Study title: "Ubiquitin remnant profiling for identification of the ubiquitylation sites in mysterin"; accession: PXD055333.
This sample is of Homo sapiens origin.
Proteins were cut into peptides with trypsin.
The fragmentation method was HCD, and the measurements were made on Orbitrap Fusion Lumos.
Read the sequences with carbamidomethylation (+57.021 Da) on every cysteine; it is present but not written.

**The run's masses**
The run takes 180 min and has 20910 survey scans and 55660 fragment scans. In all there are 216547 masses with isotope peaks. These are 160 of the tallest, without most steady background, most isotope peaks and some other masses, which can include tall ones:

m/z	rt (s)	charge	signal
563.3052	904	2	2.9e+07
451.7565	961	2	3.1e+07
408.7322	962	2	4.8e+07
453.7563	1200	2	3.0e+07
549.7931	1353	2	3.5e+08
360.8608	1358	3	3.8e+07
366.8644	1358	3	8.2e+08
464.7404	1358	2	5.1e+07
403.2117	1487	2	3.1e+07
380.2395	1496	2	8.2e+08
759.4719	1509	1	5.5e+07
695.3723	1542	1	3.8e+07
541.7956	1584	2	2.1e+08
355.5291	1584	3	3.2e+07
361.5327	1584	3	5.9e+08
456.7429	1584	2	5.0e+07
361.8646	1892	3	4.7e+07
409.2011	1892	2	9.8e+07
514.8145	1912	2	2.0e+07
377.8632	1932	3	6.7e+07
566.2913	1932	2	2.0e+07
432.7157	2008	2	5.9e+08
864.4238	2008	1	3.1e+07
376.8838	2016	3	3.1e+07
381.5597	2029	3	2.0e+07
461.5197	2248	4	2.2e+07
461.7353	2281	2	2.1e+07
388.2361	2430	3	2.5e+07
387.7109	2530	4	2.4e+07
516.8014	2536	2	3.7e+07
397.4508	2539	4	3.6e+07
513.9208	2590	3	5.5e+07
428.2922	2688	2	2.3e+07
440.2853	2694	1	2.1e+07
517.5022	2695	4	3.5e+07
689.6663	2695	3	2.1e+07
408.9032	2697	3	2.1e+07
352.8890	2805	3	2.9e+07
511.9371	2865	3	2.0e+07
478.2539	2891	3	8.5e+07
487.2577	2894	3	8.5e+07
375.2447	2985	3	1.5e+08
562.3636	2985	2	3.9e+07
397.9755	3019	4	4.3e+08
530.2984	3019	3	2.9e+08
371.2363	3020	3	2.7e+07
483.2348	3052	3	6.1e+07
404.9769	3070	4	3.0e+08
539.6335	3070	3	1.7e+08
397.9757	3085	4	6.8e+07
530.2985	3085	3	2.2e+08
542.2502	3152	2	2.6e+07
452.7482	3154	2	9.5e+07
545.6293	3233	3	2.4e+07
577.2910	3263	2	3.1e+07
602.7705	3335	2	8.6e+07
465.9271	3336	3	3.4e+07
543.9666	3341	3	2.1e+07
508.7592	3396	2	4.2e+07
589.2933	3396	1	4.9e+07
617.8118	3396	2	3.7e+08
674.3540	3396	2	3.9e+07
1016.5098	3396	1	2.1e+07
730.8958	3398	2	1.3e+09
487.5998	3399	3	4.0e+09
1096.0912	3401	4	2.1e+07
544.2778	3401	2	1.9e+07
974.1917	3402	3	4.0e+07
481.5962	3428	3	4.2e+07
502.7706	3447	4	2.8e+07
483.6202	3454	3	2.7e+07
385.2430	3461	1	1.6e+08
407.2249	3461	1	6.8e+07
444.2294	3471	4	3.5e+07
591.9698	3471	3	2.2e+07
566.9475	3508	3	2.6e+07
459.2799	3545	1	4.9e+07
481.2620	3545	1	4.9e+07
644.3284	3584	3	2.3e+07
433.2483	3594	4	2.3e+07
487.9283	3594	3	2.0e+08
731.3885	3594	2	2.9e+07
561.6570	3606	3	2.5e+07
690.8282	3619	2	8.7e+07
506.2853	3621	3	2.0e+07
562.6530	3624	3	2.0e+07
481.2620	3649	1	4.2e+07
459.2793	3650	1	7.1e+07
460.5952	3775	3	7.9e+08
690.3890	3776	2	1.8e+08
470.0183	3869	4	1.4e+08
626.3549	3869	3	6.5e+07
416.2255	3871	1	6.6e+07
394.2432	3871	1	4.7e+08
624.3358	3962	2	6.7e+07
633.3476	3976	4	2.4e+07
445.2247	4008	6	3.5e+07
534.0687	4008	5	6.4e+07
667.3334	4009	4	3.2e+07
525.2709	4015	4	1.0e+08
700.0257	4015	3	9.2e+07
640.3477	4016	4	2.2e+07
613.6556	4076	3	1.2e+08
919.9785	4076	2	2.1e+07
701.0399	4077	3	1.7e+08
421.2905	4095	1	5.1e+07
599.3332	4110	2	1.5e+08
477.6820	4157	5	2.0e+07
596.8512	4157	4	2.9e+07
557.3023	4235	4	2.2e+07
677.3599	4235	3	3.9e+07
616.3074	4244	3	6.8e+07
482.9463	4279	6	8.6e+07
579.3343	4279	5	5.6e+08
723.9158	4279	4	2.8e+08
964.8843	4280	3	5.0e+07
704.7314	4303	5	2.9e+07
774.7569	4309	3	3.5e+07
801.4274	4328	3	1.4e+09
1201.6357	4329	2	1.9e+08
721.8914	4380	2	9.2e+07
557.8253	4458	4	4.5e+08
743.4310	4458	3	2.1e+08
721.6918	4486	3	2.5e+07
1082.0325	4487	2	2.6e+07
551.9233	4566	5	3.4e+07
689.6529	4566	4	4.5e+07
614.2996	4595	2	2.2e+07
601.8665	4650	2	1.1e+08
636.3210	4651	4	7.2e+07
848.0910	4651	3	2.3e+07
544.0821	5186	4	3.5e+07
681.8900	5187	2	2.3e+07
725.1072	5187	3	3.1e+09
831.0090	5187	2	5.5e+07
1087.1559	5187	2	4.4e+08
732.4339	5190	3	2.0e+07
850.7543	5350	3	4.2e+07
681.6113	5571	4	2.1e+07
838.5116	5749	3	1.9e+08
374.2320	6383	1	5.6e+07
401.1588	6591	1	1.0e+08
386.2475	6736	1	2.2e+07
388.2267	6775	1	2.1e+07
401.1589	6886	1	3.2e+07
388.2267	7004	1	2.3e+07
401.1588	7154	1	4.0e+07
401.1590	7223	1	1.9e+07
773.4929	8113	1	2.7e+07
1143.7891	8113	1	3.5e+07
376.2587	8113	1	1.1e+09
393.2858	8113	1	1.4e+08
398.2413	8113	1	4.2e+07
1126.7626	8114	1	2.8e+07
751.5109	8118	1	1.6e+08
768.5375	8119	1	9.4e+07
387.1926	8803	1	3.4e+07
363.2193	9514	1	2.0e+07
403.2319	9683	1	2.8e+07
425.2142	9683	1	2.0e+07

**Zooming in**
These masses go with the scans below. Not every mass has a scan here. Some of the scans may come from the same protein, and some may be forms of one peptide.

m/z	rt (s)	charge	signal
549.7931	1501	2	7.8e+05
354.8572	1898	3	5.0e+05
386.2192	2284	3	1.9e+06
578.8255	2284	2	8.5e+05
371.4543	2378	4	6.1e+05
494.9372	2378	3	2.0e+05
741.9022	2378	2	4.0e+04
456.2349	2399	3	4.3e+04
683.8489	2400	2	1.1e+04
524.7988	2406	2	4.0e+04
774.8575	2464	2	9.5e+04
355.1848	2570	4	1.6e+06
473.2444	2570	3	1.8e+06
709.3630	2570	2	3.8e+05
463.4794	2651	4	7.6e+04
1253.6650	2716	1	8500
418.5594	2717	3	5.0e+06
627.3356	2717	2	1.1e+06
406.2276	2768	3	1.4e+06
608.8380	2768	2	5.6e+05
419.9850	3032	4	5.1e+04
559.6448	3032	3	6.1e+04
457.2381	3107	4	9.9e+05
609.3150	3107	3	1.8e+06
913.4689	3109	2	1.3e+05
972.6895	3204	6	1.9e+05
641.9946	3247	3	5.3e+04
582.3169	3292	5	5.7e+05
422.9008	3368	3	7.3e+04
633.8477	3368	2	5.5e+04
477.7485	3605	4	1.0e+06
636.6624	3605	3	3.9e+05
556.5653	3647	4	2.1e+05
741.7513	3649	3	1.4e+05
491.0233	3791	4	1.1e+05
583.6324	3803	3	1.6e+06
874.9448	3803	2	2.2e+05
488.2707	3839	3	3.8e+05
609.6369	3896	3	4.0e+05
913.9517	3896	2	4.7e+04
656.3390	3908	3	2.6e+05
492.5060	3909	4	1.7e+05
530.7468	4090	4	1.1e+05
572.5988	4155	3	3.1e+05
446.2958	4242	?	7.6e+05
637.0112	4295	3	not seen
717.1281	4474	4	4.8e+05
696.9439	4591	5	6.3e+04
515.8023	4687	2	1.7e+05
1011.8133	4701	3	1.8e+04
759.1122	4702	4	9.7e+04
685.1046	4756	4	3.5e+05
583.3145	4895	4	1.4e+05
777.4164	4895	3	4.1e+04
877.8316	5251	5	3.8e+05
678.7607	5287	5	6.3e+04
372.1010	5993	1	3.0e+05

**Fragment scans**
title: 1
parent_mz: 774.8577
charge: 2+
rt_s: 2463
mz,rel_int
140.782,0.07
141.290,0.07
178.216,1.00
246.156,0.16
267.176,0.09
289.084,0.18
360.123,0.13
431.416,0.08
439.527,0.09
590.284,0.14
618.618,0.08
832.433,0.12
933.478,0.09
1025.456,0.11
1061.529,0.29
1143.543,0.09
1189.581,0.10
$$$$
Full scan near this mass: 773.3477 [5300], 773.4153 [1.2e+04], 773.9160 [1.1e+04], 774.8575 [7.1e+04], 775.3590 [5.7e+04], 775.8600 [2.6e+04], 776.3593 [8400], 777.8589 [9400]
Fragment matches: 246.156 -> y2 +AR | 590.284 -> y5 +TNE | 832.433 -> y6 +K(gg) | 933.478 -> y7 +T | 1061.529 -> y8 +Q | 1189.581 -> y9 +Q | 289.084 -> b2 +(ac)-MD | 360.123 -> b3 +A
Peptide: (ac)-MDAQQTK(gg)TNEAR [0.99]
From: Isoform 2 of NEDD8-activating enzyme E1 regulatory subunit (NAE1, Q13564-2)

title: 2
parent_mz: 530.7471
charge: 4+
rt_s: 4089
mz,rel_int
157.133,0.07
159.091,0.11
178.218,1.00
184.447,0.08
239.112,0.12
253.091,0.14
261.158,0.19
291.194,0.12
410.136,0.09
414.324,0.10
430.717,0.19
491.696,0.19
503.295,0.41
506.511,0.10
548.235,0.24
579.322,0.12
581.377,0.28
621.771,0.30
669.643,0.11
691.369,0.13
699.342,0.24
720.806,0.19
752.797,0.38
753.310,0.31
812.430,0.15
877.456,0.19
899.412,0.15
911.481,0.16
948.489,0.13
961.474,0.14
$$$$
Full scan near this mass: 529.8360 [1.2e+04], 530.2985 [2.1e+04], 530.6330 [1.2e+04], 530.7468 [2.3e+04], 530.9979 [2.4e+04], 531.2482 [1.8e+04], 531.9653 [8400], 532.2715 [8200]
Fragment matches: 261.158 -> y2 +NK | 503.295 -> y3 +K(gg) | 253.091 -> b2 +HD | 491.696 -> b7 2+ | 548.235 -> b8 2+ +L | 621.771 -> b9 2+ +F | 752.797 -> b11 2+ +M(ox)D | 430.717 -> y6-H2O 2+ | 410.136 -> int. FM(ox)D | 159.091 -> immonium W
Peptide: HDWNYEHLFM(ox)DIK(gg)NK [0.95]
From: E3 ubiquitin-protein ligase RNF213 (RNF213, Q63HN8)

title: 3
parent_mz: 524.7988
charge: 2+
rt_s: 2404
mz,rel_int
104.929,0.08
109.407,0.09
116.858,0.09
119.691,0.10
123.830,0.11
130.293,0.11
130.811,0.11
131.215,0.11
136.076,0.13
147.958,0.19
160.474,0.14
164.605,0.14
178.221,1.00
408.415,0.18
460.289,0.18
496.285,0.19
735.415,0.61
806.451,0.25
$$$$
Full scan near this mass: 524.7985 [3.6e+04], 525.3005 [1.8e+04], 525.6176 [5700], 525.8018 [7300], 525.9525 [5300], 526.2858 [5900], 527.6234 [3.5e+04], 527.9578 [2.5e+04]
Fragment matches: 460.289 -> y4 | 735.415 -> y6 +FQ | 806.451 -> y7 +A
Peptide: K(gg)AFQATLR [0.90]
From: Integrator complex assembly factor BRAT1 (BRAT1, Q6PJG6)

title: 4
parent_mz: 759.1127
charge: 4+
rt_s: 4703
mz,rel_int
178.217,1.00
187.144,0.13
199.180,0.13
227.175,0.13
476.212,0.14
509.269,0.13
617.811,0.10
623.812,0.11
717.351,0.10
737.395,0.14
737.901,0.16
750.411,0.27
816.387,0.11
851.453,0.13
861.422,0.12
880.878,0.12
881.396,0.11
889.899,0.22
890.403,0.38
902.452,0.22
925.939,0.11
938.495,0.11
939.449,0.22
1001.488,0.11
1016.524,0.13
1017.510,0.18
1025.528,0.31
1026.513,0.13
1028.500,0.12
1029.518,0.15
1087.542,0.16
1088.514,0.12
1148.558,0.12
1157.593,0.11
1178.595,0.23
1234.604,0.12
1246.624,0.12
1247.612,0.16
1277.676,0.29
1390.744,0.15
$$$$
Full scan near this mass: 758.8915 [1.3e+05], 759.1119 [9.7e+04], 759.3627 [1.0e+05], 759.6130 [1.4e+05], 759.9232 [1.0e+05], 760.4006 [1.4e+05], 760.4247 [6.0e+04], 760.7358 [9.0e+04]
Fragment matches: 509.269 -> y4 | 750.411 -> y6 +LQ | 851.453 -> y7 +T | 938.495 -> y8 +S | 1025.528 -> y9 +S | 889.899 -> b14 2+ | 939.449 -> b15 2+ +V | 816.387 -> b13-H2O 2+ | 881.396 -> b14-NH3 2+ | 890.403 -> b14 2+ isotope
Peptide: EYEK(gg)QRFPLGGDDEVMSSTLQQFSK [0.90]
From: DCC-interacting protein 13-alpha (APPL1, Q9UKG1)

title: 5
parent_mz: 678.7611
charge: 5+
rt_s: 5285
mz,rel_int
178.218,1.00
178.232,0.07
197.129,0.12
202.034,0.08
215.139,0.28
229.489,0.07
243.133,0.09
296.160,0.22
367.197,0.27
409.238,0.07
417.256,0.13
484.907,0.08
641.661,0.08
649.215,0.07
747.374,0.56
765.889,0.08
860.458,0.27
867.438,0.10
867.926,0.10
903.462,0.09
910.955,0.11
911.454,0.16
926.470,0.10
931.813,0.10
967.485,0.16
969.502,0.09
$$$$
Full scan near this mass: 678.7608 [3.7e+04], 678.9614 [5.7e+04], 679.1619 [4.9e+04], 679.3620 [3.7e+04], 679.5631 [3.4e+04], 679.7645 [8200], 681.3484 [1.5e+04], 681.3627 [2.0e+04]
Fragment matches: 417.256 -> y2 +K(gg)R | 747.374 -> y5 +SQD | 860.458 -> y6 +I | 765.889 -> y12 2+ | 931.813 -> y23 3+ | 969.502 -> y24 3+ +I | 243.133 -> b2 +EI | 296.160 -> b3-H2O | 367.197 -> b4-H2O | 215.139 -> a2
Peptide: EIAAVISPELEHLDKTLPTMNNLISQDK(gg)R [0.90]
From: E3 ubiquitin-protein ligase RNF213 (RNF213, Q63HN8)

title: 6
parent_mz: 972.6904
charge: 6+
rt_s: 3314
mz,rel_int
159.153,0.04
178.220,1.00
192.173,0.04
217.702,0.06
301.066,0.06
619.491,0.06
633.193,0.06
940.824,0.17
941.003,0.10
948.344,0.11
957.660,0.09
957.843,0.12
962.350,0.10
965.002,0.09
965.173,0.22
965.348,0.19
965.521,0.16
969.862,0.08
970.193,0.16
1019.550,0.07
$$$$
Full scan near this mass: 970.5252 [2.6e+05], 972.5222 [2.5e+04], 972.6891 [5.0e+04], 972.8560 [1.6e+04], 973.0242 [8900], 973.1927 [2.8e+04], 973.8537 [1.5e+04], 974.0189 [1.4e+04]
Fragment matches: none
Peptide: unidentified

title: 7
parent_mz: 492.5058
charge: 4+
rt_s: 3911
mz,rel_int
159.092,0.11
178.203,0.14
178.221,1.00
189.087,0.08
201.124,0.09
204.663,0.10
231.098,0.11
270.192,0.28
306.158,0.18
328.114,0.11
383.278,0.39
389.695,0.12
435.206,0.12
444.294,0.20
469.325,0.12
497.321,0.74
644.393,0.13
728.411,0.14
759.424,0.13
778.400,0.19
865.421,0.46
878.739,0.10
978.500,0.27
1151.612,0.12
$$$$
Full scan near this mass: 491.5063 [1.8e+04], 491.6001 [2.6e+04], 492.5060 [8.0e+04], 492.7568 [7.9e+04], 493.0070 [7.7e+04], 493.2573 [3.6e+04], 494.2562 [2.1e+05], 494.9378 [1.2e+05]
Fragment matches: 306.158 -> y2 +MR | 435.206 -> y3 +E | 778.400 -> y5 +TK(gg) | 389.695 -> y5 2+ | 865.421 -> y6 +S | 978.500 -> y7 +L | 270.192 -> b2 +RL | 383.278 -> b3 +L | 497.321 -> b4 +N | 644.393 -> b5 +F | 759.424 -> b6 +D | 469.325 -> a4 | 189.087 -> int. ST | 201.124 -> int. LS | 231.098 -> int. TE
Peptide: RLLNFDTELSTK(gg)EMR [0.99]
From: E3 ubiquitin-protein ligase RNF213 (RNF213, Q63HN8)

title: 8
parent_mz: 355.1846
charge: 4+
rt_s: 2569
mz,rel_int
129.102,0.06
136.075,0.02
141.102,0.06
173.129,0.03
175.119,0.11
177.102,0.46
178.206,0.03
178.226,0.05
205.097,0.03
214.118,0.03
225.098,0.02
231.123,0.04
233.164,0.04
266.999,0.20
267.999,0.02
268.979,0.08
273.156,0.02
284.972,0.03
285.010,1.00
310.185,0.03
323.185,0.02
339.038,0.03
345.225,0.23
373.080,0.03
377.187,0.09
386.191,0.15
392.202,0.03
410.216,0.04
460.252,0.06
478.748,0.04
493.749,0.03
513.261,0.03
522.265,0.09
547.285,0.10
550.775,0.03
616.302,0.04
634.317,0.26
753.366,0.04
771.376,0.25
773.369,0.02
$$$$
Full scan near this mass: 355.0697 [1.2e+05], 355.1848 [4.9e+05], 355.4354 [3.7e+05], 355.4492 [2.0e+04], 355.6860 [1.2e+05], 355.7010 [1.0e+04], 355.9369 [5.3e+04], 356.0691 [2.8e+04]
Fragment matches: 175.119 -> y1 +R | 345.225 -> y3 +GL | 460.252 -> y4 +D | 547.285 -> y5 +S | 634.317 -> y6 +S | 771.376 -> y7 +H | 386.191 -> y7 2+ | 550.775 -> y9 2+ +SK(gg) | 205.097 -> b2 +GF | 616.302 -> y6-H2O | 753.366 -> y7-H2O | 377.187 -> y7-H2O 2+ | 177.102 -> a2 | 225.098 -> int. HS
Peptide: GFLSK(gg)HSSDGLR [0.99]
From: E3 ubiquitin-protein ligase RNF213 (RNF213, Q63HN8)

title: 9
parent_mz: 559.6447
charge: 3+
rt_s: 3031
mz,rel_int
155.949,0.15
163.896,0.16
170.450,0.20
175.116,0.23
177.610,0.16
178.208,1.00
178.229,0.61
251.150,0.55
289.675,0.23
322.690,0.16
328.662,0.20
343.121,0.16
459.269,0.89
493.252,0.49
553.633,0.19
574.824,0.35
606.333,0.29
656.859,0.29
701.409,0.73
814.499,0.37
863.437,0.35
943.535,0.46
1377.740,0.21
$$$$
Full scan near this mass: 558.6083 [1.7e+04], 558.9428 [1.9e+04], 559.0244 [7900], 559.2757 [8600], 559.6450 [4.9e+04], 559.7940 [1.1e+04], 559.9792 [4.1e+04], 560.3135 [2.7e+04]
Fragment matches: 175.116 -> y1 +R | 459.269 -> y4 +GNI | 701.409 -> y5 +K(gg) | 814.499 -> y6 +L | 943.535 -> y7 +E | 656.859 -> y10 2+ +QLQ | 251.150 -> b2 +LH | 493.252 -> b4 +NQ | 606.333 -> b5 +L | 863.437 -> b7 +QE | 553.633 -> precursor-H2O 3+
Peptide: LHNQLQELK(gg)GNIR [0.99]
From: Kinesin-like protein KIFC1 (KIFC1, Q9BW19)

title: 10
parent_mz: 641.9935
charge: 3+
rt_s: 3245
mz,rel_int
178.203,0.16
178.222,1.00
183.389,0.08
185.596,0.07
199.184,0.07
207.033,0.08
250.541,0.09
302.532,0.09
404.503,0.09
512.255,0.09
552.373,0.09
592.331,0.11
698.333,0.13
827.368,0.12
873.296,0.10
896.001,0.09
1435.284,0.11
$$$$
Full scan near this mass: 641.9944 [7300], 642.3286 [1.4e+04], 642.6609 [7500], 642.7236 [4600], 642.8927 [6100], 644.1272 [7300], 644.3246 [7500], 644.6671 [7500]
Fragment matches: 698.333 -> y6 | 827.368 -> y7 +E | 512.255 -> y9 2+ +PV
Peptide: ALK(gg)M(ox)IVDPVEPHGEMK [0.60]; else other [0.40]
From: Transcription intermediary factor 1-beta (TRIM28, Q13263), if the peptide is right

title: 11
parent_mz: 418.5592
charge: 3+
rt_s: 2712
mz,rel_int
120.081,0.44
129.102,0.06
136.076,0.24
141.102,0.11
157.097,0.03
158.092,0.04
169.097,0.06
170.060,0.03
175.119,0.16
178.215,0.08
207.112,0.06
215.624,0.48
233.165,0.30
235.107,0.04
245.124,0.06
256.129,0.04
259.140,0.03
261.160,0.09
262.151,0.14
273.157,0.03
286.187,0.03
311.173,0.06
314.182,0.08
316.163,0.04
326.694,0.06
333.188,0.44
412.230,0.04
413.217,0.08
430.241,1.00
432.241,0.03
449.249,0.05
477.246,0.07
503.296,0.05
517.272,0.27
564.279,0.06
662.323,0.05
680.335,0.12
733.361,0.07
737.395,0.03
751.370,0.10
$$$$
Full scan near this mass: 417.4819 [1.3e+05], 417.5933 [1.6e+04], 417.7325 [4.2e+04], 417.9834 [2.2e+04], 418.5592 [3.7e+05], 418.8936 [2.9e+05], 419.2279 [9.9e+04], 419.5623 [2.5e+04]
Fragment matches: 175.119 -> y1 +R | 262.151 -> y2 +S | 333.188 -> y3 +A | 430.241 -> y4 +P | 215.624 -> y4 2+ | 517.272 -> y5 +S | 259.140 -> y5 2+ | 680.335 -> y6 +Y | 751.370 -> y7 +A | 261.160 -> b2 +FL | 503.296 -> b3 +K(gg) | 737.395 -> b5 +AY | 158.092 -> y1-NH3 | 245.124 -> y2-NH3 | 316.163 -> y3-NH3 | 412.230 -> y4-H2O | 413.217 -> y4-NH3 | 207.112 -> y4-NH3 2+ | 662.323 -> y6-H2O | 733.361 -> y7-H2O | 233.165 -> a2 | 141.102 -> int. PA-CO | 169.097 -> int. PA | 235.107 -> int. AY | 256.129 -> int. SPA | 286.187 -> int. K(gg)A-CO | 314.182 -> int. K(gg)A | 477.246 -> int. K(gg)AY | 564.279 -> int. K(gg)AYS | 120.081 -> immonium F | 136.076 -> immonium Y
Peptide: FLK(gg)AYSPASR [0.99]
From: E3 ubiquitin-protein ligase RNF213 (RNF213, Q63HN8)

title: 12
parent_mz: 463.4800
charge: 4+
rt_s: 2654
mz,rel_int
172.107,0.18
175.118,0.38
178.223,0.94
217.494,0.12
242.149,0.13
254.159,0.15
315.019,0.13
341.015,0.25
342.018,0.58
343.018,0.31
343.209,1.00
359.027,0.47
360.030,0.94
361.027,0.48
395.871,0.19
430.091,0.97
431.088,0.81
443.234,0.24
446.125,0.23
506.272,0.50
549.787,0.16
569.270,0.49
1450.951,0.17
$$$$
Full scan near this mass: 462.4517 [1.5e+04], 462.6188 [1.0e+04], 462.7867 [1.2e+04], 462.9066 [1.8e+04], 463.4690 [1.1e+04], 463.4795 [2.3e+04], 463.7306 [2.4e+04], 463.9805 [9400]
Fragment matches: 175.118 -> y1 +R | 343.209 -> y3 +PA | 172.107 -> y3 2+ | 506.272 -> y4 +Y | 443.234 -> b7 2+ | 549.787 -> b9 2+ +VN | 395.871 -> b10 3+ +S
Peptide: LK(gg)GHTSFVNSCYPAR [0.90]
From: U5 small nuclear ribonucleoprotein 40 kDa protein (SNRNP40, Q96DI7)

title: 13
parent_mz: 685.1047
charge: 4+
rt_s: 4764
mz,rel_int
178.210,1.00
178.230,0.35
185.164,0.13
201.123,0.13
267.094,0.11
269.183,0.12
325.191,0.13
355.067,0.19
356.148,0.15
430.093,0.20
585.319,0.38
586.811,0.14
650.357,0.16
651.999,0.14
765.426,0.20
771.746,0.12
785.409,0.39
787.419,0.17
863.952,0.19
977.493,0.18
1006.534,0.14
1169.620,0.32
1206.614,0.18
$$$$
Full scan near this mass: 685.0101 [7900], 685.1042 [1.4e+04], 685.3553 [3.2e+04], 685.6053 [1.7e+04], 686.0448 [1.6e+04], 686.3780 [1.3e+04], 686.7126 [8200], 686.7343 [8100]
Fragment matches: 650.357 -> y5 | 787.419 -> y6 +H | 1169.620 -> y9 +PWV | 585.319 -> y9 2+ | 863.952 -> y14 2+ | 785.409 -> b7 | 356.148 -> int. PEE
Peptide: LK(gg)AASEAPEEEVSLPWVHLAYQR [0.60]; else other [0.40]
From: E3 ubiquitin-protein ligase RNF213 (RNF213, Q63HN8), if the peptide is right

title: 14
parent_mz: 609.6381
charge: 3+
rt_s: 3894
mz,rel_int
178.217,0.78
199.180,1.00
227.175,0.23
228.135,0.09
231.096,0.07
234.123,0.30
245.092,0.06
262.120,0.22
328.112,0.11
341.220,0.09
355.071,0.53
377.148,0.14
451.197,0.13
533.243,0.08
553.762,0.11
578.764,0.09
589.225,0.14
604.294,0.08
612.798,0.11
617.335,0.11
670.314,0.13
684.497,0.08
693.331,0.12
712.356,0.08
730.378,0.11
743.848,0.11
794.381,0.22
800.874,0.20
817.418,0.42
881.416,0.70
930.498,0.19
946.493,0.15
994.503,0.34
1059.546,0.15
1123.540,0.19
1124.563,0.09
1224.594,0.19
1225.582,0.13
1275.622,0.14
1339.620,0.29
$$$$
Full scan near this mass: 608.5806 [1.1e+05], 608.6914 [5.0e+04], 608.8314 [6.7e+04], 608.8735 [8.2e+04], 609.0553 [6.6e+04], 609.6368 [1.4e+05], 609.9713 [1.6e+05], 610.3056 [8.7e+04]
Fragment matches: 451.197 -> y3 +EM(ox)R | 693.331 -> y4 +K(gg) | 794.381 -> y5 +T | 881.416 -> y6 +S | 994.503 -> y7 +L | 1123.540 -> y8 +E | 1224.594 -> y9 +T | 612.798 -> y9 2+ | 1339.620 -> y10 +D | 670.314 -> y10 2+ | 743.848 -> y11 2+ +F | 800.874 -> y12 2+ +N | 227.175 -> b2 +LL | 341.220 -> b3 +N | 946.493 -> b8 | 817.418 -> y6-CH4SO | 930.498 -> y7-CH4SO | 1059.546 -> y8-CH4SO | 553.762 -> y8-NH3 2+ | 604.294 -> y9-NH3 2+ | 1275.622 -> y10-CH4SO | 199.180 -> a2 | 228.135 -> int. LN | 231.096 -> int. TE | 234.123 -> int. NF-CO | 262.120 -> int. NF | 377.148 -> int. NFD
Peptide: LLNFDTELSTK(gg)EM(ox)R [0.99]
From: E3 ubiquitin-protein ligase RNF213 (RNF213, Q63HN8)

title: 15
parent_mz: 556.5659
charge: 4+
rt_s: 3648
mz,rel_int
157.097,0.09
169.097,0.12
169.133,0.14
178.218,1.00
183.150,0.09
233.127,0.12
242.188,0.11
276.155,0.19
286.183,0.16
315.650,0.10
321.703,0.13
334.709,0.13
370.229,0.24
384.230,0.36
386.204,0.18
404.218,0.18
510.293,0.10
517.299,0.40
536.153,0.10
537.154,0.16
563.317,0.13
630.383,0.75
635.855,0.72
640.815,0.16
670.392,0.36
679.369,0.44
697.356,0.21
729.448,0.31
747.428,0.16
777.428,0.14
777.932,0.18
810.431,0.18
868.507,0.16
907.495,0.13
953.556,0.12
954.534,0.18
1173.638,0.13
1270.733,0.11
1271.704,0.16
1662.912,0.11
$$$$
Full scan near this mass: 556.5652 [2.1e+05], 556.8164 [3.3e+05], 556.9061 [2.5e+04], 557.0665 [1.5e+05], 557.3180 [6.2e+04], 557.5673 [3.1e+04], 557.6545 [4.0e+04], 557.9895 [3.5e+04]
Fragment matches: 276.155 -> y2 +EK | 404.218 -> y3 +Q | 517.299 -> y4 +I | 630.383 -> y5 +L | 729.448 -> y6 +V | 1173.638 -> y9 +SDK(gg) | 635.855 -> y10 2+ +P | 679.369 -> y11 2+ +S | 777.428 -> y13 2+ +PV | 907.495 -> y15 2+ +PY | 169.097 -> b2 +AP | 670.392 -> b6 | 384.230 -> b7 2+ +P | 953.556 -> b9 +VS | 386.204 -> y3-H2O | 242.188 -> int. LK | 777.932 -> y13 2+ isotope
Peptide: APLKPYPVSPSDK(gg)VLIQEK [0.99]
From: Isoleucine--tRNA ligase, cytoplasmic (IARS1, P41252)

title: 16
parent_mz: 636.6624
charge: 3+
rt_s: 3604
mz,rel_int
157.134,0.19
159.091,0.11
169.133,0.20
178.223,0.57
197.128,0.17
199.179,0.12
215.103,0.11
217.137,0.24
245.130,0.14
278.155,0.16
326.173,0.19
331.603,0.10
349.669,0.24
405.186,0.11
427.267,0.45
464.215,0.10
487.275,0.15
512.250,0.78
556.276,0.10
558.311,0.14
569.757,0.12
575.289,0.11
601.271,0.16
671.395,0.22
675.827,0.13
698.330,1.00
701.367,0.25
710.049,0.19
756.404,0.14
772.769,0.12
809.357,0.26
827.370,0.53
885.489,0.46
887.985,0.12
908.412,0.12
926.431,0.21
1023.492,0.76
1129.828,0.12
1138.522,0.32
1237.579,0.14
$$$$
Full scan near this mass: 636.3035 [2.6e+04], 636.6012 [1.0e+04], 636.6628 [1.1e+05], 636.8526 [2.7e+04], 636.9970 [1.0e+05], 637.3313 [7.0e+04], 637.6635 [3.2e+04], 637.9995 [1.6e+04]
Fragment matches: 278.155 -> y2 +MK | 464.215 -> y4 +GE | 601.271 -> y5 +H | 698.330 -> y6 +P | 349.669 -> y6 2+ | 827.370 -> y7 +E | 926.431 -> y8 +V | 1023.492 -> y9 +P | 512.250 -> y9 2+ | 1138.522 -> y10 +D | 569.757 -> y10 2+ | 1237.579 -> y11 +V | 675.827 -> y12 2+ +I | 575.289 -> y14 3+ +K(gg)M | 427.267 -> b3 +ALK(gg) | 558.311 -> b4 +M | 671.395 -> b5 +I | 885.489 -> b7 +VD | 809.357 -> y7-H2O | 405.186 -> y7-H2O 2+ | 908.412 -> y8-H2O | 157.134 -> a2 | 169.133 -> int. PV-CO | 197.128 -> int. PV | 215.103 -> int. VD | 217.137 -> int. MI-CO | 245.130 -> int. MI | 326.173 -> int. PVE
Peptide: ALK(gg)MIVDPVEPHGEMK [0.99]
From: Transcription intermediary factor 1-beta (TRIM28, Q13263)

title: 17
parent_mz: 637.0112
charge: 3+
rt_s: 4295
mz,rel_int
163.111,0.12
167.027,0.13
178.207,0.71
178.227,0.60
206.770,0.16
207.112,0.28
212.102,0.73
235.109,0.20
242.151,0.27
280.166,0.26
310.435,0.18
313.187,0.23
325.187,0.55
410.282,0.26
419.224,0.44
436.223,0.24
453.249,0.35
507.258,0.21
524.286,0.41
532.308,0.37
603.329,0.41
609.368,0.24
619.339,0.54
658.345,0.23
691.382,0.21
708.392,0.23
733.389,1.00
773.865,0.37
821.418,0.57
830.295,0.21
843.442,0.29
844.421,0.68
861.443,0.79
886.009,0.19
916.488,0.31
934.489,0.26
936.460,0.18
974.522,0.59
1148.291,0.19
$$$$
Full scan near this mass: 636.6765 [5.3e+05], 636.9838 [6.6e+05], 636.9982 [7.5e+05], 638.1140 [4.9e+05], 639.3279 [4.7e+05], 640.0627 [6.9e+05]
Fragment matches: 419.224 -> y5 | 532.308 -> y6 +L | 619.339 -> y7 +S | 733.389 -> y8 +N | 861.443 -> y9 +Q | 974.522 -> y10 +L | 658.345 -> b5 | 821.418 -> b6 +Y | 934.489 -> b7 +L | 524.286 -> b8 2+ +L | 843.442 -> y9-H2O | 844.421 -> y9-NH3 | 916.488 -> b7-H2O | 242.151 -> int. LQ
Peptide: NSK(gg)LTYLLQNSLGGSAK at M+1 [0.99]
From: Kinesin-like protein KIFC1 (KIFC1, Q9BW19)

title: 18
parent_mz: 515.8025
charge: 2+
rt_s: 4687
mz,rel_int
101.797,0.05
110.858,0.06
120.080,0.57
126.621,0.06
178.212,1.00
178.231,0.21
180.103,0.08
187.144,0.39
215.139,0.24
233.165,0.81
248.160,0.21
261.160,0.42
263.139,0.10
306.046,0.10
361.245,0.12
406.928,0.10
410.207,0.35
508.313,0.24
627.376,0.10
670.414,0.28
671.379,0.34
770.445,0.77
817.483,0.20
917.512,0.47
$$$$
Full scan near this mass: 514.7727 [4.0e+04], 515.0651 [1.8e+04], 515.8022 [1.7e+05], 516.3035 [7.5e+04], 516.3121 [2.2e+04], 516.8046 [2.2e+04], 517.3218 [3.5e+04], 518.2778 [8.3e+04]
Fragment matches: 248.160 -> y2 +TK | 361.245 -> y3 +I | 508.313 -> y4 +F | 671.379 -> y5 +Y | 770.445 -> y6 +V | 917.512 -> y7 +F | 261.160 -> b2 +IF | 233.165 -> a2 | 187.144 -> int. IT-CO | 215.139 -> int. IT | 263.139 -> int. VY | 410.207 -> int. FVY | 120.080 -> immonium F
Peptide: IFVYFITK [0.99]
From: E3 ubiquitin-protein ligase RNF213 (RNF213, Q63HN8)

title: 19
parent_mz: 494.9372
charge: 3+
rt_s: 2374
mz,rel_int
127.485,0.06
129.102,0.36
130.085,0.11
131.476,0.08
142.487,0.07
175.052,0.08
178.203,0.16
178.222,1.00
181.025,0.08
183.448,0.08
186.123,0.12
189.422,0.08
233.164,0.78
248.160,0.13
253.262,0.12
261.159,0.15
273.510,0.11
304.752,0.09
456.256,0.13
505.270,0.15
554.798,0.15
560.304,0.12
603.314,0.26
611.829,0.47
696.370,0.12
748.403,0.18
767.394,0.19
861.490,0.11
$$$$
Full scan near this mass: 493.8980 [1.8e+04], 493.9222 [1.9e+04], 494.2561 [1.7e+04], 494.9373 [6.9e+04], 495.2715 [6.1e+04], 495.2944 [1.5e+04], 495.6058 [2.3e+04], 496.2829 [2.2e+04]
Fragment matches: 696.370 -> y5 | 767.394 -> y6 +A | 505.270 -> y7 2+ +K(gg) | 554.798 -> y8 2+ +V | 611.829 -> y9 2+ +N | 261.159 -> b2 +FI | 129.102 -> y1-H2O | 130.085 -> y1-NH3 | 603.314 -> y9-NH3 2+ | 456.256 -> b4-H2O | 233.164 -> a2
Peptide: FINVK(gg)AHHFQK [0.99]
From: E3 ubiquitin-protein ligase RNF213 (RNF213, Q63HN8)

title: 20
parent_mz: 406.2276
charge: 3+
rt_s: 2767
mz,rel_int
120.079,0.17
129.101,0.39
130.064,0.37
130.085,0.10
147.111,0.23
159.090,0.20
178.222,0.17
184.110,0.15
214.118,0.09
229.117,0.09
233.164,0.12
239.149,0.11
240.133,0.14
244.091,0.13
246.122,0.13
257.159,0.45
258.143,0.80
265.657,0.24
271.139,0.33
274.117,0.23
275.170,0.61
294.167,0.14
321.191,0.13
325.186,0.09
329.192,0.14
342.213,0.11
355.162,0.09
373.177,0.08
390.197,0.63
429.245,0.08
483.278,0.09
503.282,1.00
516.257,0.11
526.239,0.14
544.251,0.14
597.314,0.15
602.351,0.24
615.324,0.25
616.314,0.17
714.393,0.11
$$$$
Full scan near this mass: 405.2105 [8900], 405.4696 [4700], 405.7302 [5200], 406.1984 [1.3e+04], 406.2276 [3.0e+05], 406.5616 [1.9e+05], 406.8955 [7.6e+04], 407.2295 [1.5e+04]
Fragment matches: 147.111 -> y1 +K | 275.170 -> y2 +Q | 390.197 -> y3 +D | 503.282 -> y4 +I | 602.351 -> y5 +V | 342.213 -> b2 +VK(gg) | 429.245 -> b3 +S | 615.324 -> b4 +W | 714.393 -> b5 +V | 129.101 -> y1-H2O | 130.085 -> y1-NH3 | 257.159 -> y2-H2O | 258.143 -> y2-NH3 | 325.186 -> b2-NH3 | 597.314 -> b4-H2O | 229.117 -> int. ID | 244.091 -> int. DQ | 246.122 -> int. SW-CO | 274.117 -> int. SW | 516.257 -> int. K(gg)SW | 159.090 -> immonium W
Peptide: VK(gg)SWVIDQK [0.99]
From: Obg-like ATPase 1 (OLA1, Q9NTK5)

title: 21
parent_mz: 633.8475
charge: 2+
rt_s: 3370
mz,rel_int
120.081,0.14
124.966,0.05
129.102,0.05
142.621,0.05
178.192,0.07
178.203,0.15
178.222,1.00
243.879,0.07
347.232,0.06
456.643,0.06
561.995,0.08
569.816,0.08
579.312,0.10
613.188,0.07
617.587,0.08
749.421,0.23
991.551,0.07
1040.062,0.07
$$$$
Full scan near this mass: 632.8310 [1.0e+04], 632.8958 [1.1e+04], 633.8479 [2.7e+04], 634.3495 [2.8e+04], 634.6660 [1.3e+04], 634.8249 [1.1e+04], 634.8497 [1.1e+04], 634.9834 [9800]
Fragment matches: 347.232 -> y3 +SIK | 579.312 -> y5 +MT | 749.421 -> y7 +AV | 991.551 -> y8 +K(gg) | 569.816 -> y9 2+ +F | 129.102 -> y1-H2O | 120.081 -> immonium F
Peptide: GAFK(gg)AVMTSIK [0.99]
From: Isoleucine--tRNA ligase, cytoplasmic (IARS1, P41252)

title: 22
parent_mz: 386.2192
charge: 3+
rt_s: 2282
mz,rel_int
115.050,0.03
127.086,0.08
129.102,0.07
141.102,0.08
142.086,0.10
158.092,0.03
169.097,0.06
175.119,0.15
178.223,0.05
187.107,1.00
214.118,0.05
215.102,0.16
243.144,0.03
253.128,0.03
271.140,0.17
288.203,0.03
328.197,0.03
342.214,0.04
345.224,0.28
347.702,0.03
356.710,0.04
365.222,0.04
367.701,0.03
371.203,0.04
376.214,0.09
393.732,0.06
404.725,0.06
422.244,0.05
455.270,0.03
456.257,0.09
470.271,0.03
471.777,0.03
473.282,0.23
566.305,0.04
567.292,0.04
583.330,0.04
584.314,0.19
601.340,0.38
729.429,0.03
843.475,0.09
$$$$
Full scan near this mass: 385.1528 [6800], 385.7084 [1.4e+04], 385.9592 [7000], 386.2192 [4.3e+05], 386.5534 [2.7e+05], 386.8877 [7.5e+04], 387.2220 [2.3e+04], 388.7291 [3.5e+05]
Fragment matches: 175.119 -> y1 +R | 288.203 -> y2 +L | 345.224 -> y3 +G | 473.282 -> y4 +Q | 601.340 -> y5 +Q | 843.475 -> y6 +K(gg) | 422.244 -> y6 2+ | 471.777 -> y7 2+ +V | 215.102 -> b2 +DV | 158.092 -> y1-NH3 | 328.197 -> y3-NH3 | 455.270 -> y4-H2O | 456.257 -> y4-NH3 | 584.314 -> y5-NH3 | 187.107 -> a2 | 342.214 -> int. VK(gg) | 371.203 -> int. K(gg)Q | 470.271 -> int. VK(gg)Q
Peptide: DVVK(gg)QQGLR [0.99]
From: E3 ubiquitin-protein ligase RNF213 (RNF213, Q63HN8)

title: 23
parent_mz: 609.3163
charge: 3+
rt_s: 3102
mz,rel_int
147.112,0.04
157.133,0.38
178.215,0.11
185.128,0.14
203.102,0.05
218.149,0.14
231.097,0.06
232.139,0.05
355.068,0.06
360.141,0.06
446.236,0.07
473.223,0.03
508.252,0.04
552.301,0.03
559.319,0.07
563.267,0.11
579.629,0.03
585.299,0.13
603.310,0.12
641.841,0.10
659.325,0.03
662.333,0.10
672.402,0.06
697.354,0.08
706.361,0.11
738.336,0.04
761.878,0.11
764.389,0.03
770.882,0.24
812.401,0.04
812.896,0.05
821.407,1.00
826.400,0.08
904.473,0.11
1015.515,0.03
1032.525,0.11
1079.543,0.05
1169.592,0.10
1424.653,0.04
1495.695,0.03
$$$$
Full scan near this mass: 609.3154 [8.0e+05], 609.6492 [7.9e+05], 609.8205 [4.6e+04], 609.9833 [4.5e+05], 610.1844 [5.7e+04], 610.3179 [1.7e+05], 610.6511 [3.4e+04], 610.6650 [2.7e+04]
Fragment matches: 147.112 -> y1 +K | 218.149 -> y2 +A | 563.267 -> y5 +SEE | 662.333 -> y6 +V | 904.473 -> y7 +K(gg) | 1032.525 -> y8 +Q | 1169.592 -> y9 +H | 585.299 -> y9 2+ | 641.841 -> y10 2+ +L | 706.361 -> y11 2+ +E | 770.882 -> y12 2+ +E | 821.407 -> y13 2+ +T | 185.128 -> b2 +AL | 1015.515 -> y8-NH3 | 508.252 -> y8-NH3 2+ | 697.354 -> y11-H2O 2+ | 761.878 -> y12-H2O 2+ | 812.401 -> y13-H2O 2+ | 812.896 -> y13-NH3 2+ | 157.133 -> a2 | 603.310 -> precursor-H2O 3+ | 203.102 -> int. TE-CO | 231.097 -> int. TE | 360.141 -> int. TEE | 473.223 -> int. LTEE
Peptide: ALTEELHQK(gg)VSEEAK [0.99]
From: E3 ubiquitin-protein ligase RNF213 (RNF213, Q63HN8)

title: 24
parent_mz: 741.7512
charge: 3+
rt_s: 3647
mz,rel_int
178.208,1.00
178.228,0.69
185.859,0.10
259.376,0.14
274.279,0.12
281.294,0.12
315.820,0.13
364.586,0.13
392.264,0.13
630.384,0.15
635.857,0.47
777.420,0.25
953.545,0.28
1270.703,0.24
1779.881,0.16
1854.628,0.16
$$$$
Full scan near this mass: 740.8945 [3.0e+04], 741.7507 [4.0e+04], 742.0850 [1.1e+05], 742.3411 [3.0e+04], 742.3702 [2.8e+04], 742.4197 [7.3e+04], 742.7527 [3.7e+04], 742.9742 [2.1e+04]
Same neutral mass as scan 15, at another charge and at about the same time. The peaks in common include scan 15's b9, y5 and y10 2+.
Fragment matches: 630.384 -> y5 | 1270.703 -> y10 | 635.857 -> y10 2+ | 953.545 -> b9 | 392.264 -> b4-H2O
Peptide: APLKPYPVSPSDK(gg)VLIQEK [0.60]; else other [0.40]
From: Isoleucine--tRNA ligase, cytoplasmic (IARS1, P41252), if the peptide is right

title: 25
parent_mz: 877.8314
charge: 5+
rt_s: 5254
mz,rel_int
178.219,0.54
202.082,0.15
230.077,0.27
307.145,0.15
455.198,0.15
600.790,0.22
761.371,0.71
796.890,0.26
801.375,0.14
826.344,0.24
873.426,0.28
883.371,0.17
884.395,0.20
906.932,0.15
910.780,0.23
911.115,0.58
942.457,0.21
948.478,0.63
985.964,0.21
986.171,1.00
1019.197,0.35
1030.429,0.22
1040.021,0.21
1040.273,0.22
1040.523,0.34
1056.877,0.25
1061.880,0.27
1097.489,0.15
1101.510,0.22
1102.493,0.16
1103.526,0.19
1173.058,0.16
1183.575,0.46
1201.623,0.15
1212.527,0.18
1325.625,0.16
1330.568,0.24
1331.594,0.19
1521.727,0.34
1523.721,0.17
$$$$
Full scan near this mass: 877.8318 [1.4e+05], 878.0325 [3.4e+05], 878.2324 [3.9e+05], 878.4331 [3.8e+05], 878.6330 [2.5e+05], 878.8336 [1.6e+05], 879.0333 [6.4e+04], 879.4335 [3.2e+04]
Fragment matches: none
Peptide: unassigned

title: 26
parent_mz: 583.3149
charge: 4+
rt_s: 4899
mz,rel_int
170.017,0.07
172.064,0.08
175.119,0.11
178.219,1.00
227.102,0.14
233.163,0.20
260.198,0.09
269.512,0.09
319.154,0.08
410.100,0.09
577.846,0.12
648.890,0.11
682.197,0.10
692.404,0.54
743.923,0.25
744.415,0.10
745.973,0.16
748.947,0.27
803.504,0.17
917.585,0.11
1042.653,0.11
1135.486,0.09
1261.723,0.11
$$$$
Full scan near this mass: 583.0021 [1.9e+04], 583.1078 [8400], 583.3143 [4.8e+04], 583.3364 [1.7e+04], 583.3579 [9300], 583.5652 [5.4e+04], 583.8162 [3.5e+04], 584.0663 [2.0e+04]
Fragment matches: 260.198 -> y2 +LK | 803.504 -> y6 | 577.846 -> y9 2+ +THL | 648.890 -> y11 2+ +AA | 692.404 -> y12 2+ +S | 748.947 -> y13 2+ +L
Peptide: IYDAQNELSAATHLTSK(gg)LLK [0.90]
From: DCC-interacting protein 13-alpha (APPL1, Q9UKG1)

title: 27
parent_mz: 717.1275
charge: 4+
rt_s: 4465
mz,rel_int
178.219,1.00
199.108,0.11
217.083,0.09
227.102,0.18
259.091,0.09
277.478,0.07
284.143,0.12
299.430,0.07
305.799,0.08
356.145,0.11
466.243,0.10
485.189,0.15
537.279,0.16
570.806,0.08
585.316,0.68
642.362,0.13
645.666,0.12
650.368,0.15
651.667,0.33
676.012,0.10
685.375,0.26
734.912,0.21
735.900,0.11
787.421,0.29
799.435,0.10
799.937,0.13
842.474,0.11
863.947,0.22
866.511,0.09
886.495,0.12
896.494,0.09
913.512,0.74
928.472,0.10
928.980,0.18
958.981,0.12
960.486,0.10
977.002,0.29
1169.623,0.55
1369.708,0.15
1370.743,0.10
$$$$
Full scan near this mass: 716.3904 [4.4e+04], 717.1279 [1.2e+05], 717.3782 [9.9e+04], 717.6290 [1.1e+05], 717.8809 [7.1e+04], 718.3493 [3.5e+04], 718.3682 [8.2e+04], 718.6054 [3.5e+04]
Fragment matches: 466.243 -> y3 +YQR | 537.279 -> y4 +A | 650.368 -> y5 +L | 787.421 -> y6 +H | 886.495 -> y7 +V | 1169.623 -> y9 +PW | 585.316 -> y9 2+ | 685.375 -> y11 2+ +SL | 734.912 -> y12 2+ +V | 799.435 -> y13 2+ +E | 863.947 -> y14 2+ +E | 928.472 -> y15 2+ +E | 977.002 -> y16 2+ +P | 651.667 -> y16 3+ | 842.474 -> b7 | 913.512 -> b8 +A | 896.494 -> b8-NH3 | 199.108 -> int. PE-CO | 217.083 -> int. SE | 227.102 -> int. PE | 259.091 -> int. EE | 284.143 -> int. PW | 356.145 -> int. PEE | 485.189 -> int. PEEE | 799.937 -> y13 2+ isotope | 928.980 -> y15 2+ isotope
Peptide: K(gg)LKAASEAPEEEVSLPWVHLAYQR [0.60]; else KLK(gg)AASEAPEEEVSLPWVHLAYQR [0.35]
Localization is not certain.
From: E3 ubiquitin-protein ligase RNF213 (RNF213, Q63HN8)

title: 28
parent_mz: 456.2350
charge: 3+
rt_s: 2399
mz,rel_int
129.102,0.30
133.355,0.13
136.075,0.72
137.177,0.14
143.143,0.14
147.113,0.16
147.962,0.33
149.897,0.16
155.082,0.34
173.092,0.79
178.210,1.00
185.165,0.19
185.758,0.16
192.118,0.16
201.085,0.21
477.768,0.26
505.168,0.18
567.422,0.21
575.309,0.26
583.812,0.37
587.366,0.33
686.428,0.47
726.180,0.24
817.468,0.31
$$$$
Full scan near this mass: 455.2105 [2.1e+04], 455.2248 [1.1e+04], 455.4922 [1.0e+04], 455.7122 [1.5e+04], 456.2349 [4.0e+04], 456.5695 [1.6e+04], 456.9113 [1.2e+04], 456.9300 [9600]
Fragment matches: 587.366 -> y4 | 686.428 -> y5 +V | 817.468 -> y6 +M | 477.768 -> y7 2+ +H | 583.812 -> y9 2+ +PD | 201.085 -> b2 +AE | 173.092 -> a2
Peptide: AEPDHMVLGK(gg)R [0.99]
From: Isoleucine--tRNA ligase, cytoplasmic (IARS1, P41252)

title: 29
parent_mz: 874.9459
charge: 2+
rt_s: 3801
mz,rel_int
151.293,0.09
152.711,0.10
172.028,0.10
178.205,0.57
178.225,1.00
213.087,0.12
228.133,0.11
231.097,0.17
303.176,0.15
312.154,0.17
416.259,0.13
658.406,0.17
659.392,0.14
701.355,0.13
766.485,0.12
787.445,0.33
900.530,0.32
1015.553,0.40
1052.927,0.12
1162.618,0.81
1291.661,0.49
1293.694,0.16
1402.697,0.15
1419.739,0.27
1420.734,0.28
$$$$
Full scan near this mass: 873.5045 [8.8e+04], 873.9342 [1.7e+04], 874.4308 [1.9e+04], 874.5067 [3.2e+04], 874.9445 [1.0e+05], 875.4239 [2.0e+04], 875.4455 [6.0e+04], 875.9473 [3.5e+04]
Fragment matches: 303.176 -> y2 +QR | 416.259 -> y3 +I | 658.406 -> y4 +K(gg) | 787.445 -> y5 +E | 900.530 -> y6 +L | 1015.553 -> y7 +D | 1162.618 -> y8 +F | 1291.661 -> y9 +E | 1419.739 -> y10 +Q | 231.097 -> b2 +ET | 1402.697 -> y10-NH3 | 701.355 -> y10-H2O 2+ | 213.087 -> b2-H2O | 312.154 -> b3-H2O | 228.133 -> int. VQ | 1420.734 -> y10 isotope
Peptide: ETVQEFDLEK(gg)IQR [0.99]
From: E3 ubiquitin-protein ligase RNF213 (RNF213, Q63HN8)

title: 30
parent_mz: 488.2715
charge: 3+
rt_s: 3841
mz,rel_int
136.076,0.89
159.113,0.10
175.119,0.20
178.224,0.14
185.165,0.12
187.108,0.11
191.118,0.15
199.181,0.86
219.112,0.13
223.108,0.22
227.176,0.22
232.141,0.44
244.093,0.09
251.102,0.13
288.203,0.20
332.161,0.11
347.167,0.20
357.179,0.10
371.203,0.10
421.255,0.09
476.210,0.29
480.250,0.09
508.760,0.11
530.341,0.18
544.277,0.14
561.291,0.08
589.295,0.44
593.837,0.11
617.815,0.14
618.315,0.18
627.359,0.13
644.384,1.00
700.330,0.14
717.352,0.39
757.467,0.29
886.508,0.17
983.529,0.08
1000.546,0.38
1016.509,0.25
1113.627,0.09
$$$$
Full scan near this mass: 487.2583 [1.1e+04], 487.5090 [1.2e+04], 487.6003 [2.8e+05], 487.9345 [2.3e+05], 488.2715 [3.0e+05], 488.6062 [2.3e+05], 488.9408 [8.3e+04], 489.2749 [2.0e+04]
Fragment matches: 175.119 -> y1 +R | 288.203 -> y2 +I | 530.341 -> y3 +K(gg) | 644.384 -> y4 +N | 757.467 -> y5 +I | 886.508 -> y6 +E | 1000.546 -> y7 +N | 1113.627 -> y8 +I | 251.102 -> b2 +YS | 627.359 -> y4-NH3 | 983.529 -> y7-NH3 | 332.161 -> b3-H2O | 223.108 -> a2 | 159.113 -> int. SV-CO | 187.108 -> int. SV | 244.093 -> int. NE | 357.179 -> int. INE | 136.076 -> immonium Y
Peptide: YSVINEINK(gg)IR [0.99]
From: E3 ubiquitin-protein ligase RNF213 (RNF213, Q63HN8)

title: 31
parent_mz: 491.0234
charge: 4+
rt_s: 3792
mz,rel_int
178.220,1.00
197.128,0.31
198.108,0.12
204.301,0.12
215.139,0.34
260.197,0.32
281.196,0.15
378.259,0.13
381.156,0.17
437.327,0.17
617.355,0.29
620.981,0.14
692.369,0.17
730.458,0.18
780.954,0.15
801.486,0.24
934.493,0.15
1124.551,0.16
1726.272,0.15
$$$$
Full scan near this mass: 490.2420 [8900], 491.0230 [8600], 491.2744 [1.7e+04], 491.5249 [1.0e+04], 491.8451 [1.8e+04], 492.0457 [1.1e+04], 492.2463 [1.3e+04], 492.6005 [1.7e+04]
Fragment matches: 260.197 -> y2 +IK | 617.355 -> y4 +K(gg)D | 730.458 -> y5 +L | 801.486 -> y6 +A | 934.493 -> b8 | 215.139 -> a2
Peptide: EIVVIHQDPEALK(gg)DIK [0.90]
From: Isoleucine--tRNA ligase, cytoplasmic (IARS1, P41252)

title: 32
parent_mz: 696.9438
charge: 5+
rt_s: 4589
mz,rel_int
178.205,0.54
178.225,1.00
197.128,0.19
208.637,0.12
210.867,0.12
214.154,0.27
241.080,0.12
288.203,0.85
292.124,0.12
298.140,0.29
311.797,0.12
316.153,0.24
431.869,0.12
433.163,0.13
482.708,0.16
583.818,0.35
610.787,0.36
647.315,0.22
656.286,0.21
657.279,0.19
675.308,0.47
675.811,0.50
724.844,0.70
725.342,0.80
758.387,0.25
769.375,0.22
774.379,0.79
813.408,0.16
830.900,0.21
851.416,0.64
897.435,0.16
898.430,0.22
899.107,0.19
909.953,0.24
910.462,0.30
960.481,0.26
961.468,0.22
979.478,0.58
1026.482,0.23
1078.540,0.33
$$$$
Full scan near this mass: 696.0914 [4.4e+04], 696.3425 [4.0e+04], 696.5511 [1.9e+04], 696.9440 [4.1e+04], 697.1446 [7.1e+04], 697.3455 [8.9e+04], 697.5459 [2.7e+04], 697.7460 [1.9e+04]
Fragment matches: 288.203 -> y2 +IR | 897.435 -> y7 | 1026.482 -> y8 +E | 610.787 -> y10 2+ +GH | 675.308 -> y11 2+ +E | 724.844 -> y12 2+ +V | 774.379 -> y13 2+ +V | 909.953 -> y16 2+ +GTI | 960.481 -> y17 2+ +T | 979.478 -> y24 3+ | 656.286 -> b6-H2O | 657.279 -> b6-NH3 | 769.375 -> b7-H2O | 898.430 -> b8-H2O | 851.416 -> b14-H2O 2+ | 214.154 -> a2 | 675.811 -> y11 2+ isotope | 725.342 -> y12 2+ isotope | 910.462 -> y16 2+ isotope
Peptide: QLSSEELEQFQK(gg)TGTIVVEGHELHDEDIR [0.90]
From: Isoleucine--tRNA ligase, cytoplasmic (IARS1, P41252)

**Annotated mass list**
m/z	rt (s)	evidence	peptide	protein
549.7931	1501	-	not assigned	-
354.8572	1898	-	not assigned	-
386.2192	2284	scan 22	DVVK(gg)QQGLR	RNF213
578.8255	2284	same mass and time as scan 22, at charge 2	DVVK(gg)QQGLR	RNF213
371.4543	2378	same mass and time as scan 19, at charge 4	FINVK(gg)AHHFQK	RNF213
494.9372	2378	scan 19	FINVK(gg)AHHFQK	RNF213
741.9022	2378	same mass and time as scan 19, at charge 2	FINVK(gg)AHHFQK	RNF213
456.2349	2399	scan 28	AEPDHMVLGK(gg)R	IARS1
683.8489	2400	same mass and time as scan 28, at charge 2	AEPDHMVLGK(gg)R	IARS1
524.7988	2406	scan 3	K(gg)AFQATLR	BRAT1
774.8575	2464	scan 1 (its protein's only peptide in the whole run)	(ac)-MDAQQTK(gg)TNEAR	NAE1 (rests on one peptide)
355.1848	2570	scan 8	GFLSK(gg)HSSDGLR	RNF213
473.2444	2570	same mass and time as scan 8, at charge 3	GFLSK(gg)HSSDGLR	RNF213
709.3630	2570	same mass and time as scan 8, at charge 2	GFLSK(gg)HSSDGLR	RNF213
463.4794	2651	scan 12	LK(gg)GHTSFVNSCYPAR	SNRNP40
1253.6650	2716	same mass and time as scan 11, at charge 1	FLK(gg)AYSPASR	RNF213
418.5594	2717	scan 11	FLK(gg)AYSPASR	RNF213
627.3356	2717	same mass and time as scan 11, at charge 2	FLK(gg)AYSPASR	RNF213
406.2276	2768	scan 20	VK(gg)SWVIDQK	OLA1
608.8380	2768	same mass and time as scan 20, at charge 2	VK(gg)SWVIDQK	OLA1
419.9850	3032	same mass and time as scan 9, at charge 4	LHNQLQELK(gg)GNIR	KIFC1
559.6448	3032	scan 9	LHNQLQELK(gg)GNIR	KIFC1
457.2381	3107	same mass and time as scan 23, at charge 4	ALTEELHQK(gg)VSEEAK	RNF213
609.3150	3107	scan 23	ALTEELHQK(gg)VSEEAK	RNF213
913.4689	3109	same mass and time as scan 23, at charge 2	ALTEELHQK(gg)VSEEAK	RNF213
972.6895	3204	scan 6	not assigned	-
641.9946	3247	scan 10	ALK(gg)M(ox)IVDPVEPHGEMK (uncertain)	TRIM28, if the peptide is right
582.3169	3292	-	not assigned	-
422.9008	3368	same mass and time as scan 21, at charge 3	GAFK(gg)AVMTSIK	IARS1
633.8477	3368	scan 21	GAFK(gg)AVMTSIK	IARS1
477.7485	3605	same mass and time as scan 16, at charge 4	ALK(gg)MIVDPVEPHGEMK	TRIM28
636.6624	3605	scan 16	ALK(gg)MIVDPVEPHGEMK	TRIM28
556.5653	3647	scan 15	APLKPYPVSPSDK(gg)VLIQEK	IARS1
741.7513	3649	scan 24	APLKPYPVSPSDK(gg)VLIQEK (uncertain)	IARS1, if the peptide is right
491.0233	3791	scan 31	EIVVIHQDPEALK(gg)DIK	IARS1
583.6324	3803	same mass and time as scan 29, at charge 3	ETVQEFDLEK(gg)IQR	RNF213
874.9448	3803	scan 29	ETVQEFDLEK(gg)IQR	RNF213
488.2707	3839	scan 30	YSVINEINK(gg)IR	RNF213
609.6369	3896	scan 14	LLNFDTELSTK(gg)EM(ox)R	RNF213
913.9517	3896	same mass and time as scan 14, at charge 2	LLNFDTELSTK(gg)EM(ox)R	RNF213
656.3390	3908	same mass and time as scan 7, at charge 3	RLLNFDTELSTK(gg)EMR	RNF213
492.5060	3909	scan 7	RLLNFDTELSTK(gg)EMR	RNF213
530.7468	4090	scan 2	HDWNYEHLFM(ox)DIK(gg)NK	RNF213
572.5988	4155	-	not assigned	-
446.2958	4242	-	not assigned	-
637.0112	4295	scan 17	NSK(gg)LTYLLQNSLGGSAK at M+1	KIFC1
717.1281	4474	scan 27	K(gg)LKAASEAPEEEVSLPWVHLAYQR (site uncertain)	RNF213
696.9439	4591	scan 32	QLSSEELEQFQK(gg)TGTIVVEGHELHDEDIR	IARS1
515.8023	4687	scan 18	IFVYFITK	RNF213
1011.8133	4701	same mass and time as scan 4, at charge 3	EYEK(gg)QRFPLGGDDEVMSSTLQQFSK	APPL1
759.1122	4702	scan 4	EYEK(gg)QRFPLGGDDEVMSSTLQQFSK	APPL1
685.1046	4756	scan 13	LK(gg)AASEAPEEEVSLPWVHLAYQR (uncertain)	RNF213, if the peptide is right
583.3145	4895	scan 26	IYDAQNELSAATHLTSK(gg)LLK	APPL1
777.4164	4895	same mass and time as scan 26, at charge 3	IYDAQNELSAATHLTSK(gg)LLK	APPL1
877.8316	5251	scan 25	not assigned	-
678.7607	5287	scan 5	EIAAVISPELEHLDKTLPTMNNLISQDK(gg)R	RNF213
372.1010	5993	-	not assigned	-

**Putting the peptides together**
- Scans 2, 5, 7, 8, 11, 14, 18, 19, 22, 23, 27, 29 and 30: 13 peptides of E3 ubiquitin-protein ligase RNF213 (RNF213, Q63HN8). These scans cover residues 3198-3208, 3241-3255, 3396-3406, 3412-3419, 3797-3820, 4204-4213, 4309-4317, 4660-4674, 4680-4708, 4811-4822, 4946-4958 and 4983-4997 of its 5207 residues. Scan 13 may belong here too.
- Scans 4 and 26: 2 peptides of DCC-interacting protein 13-alpha (APPL1, Q9UKG1). These scans cover residues 47-91 of its 709 residues.
- Scans 9 and 17: 2 peptides of Kinesin-like protein KIFC1 (KIFC1, Q9BW19). These scans cover residues 300-312 and 617-633 of its 673 residues.
- Scans 15, 21, 28, 31 and 32: 5 peptides of Isoleucine--tRNA ligase, cytoplasmic (IARS1, P41252). These scans cover residues 849-864, 894-904, 907-946 and 1039-1057 of its 1262 residues. Scan 24 may belong here too.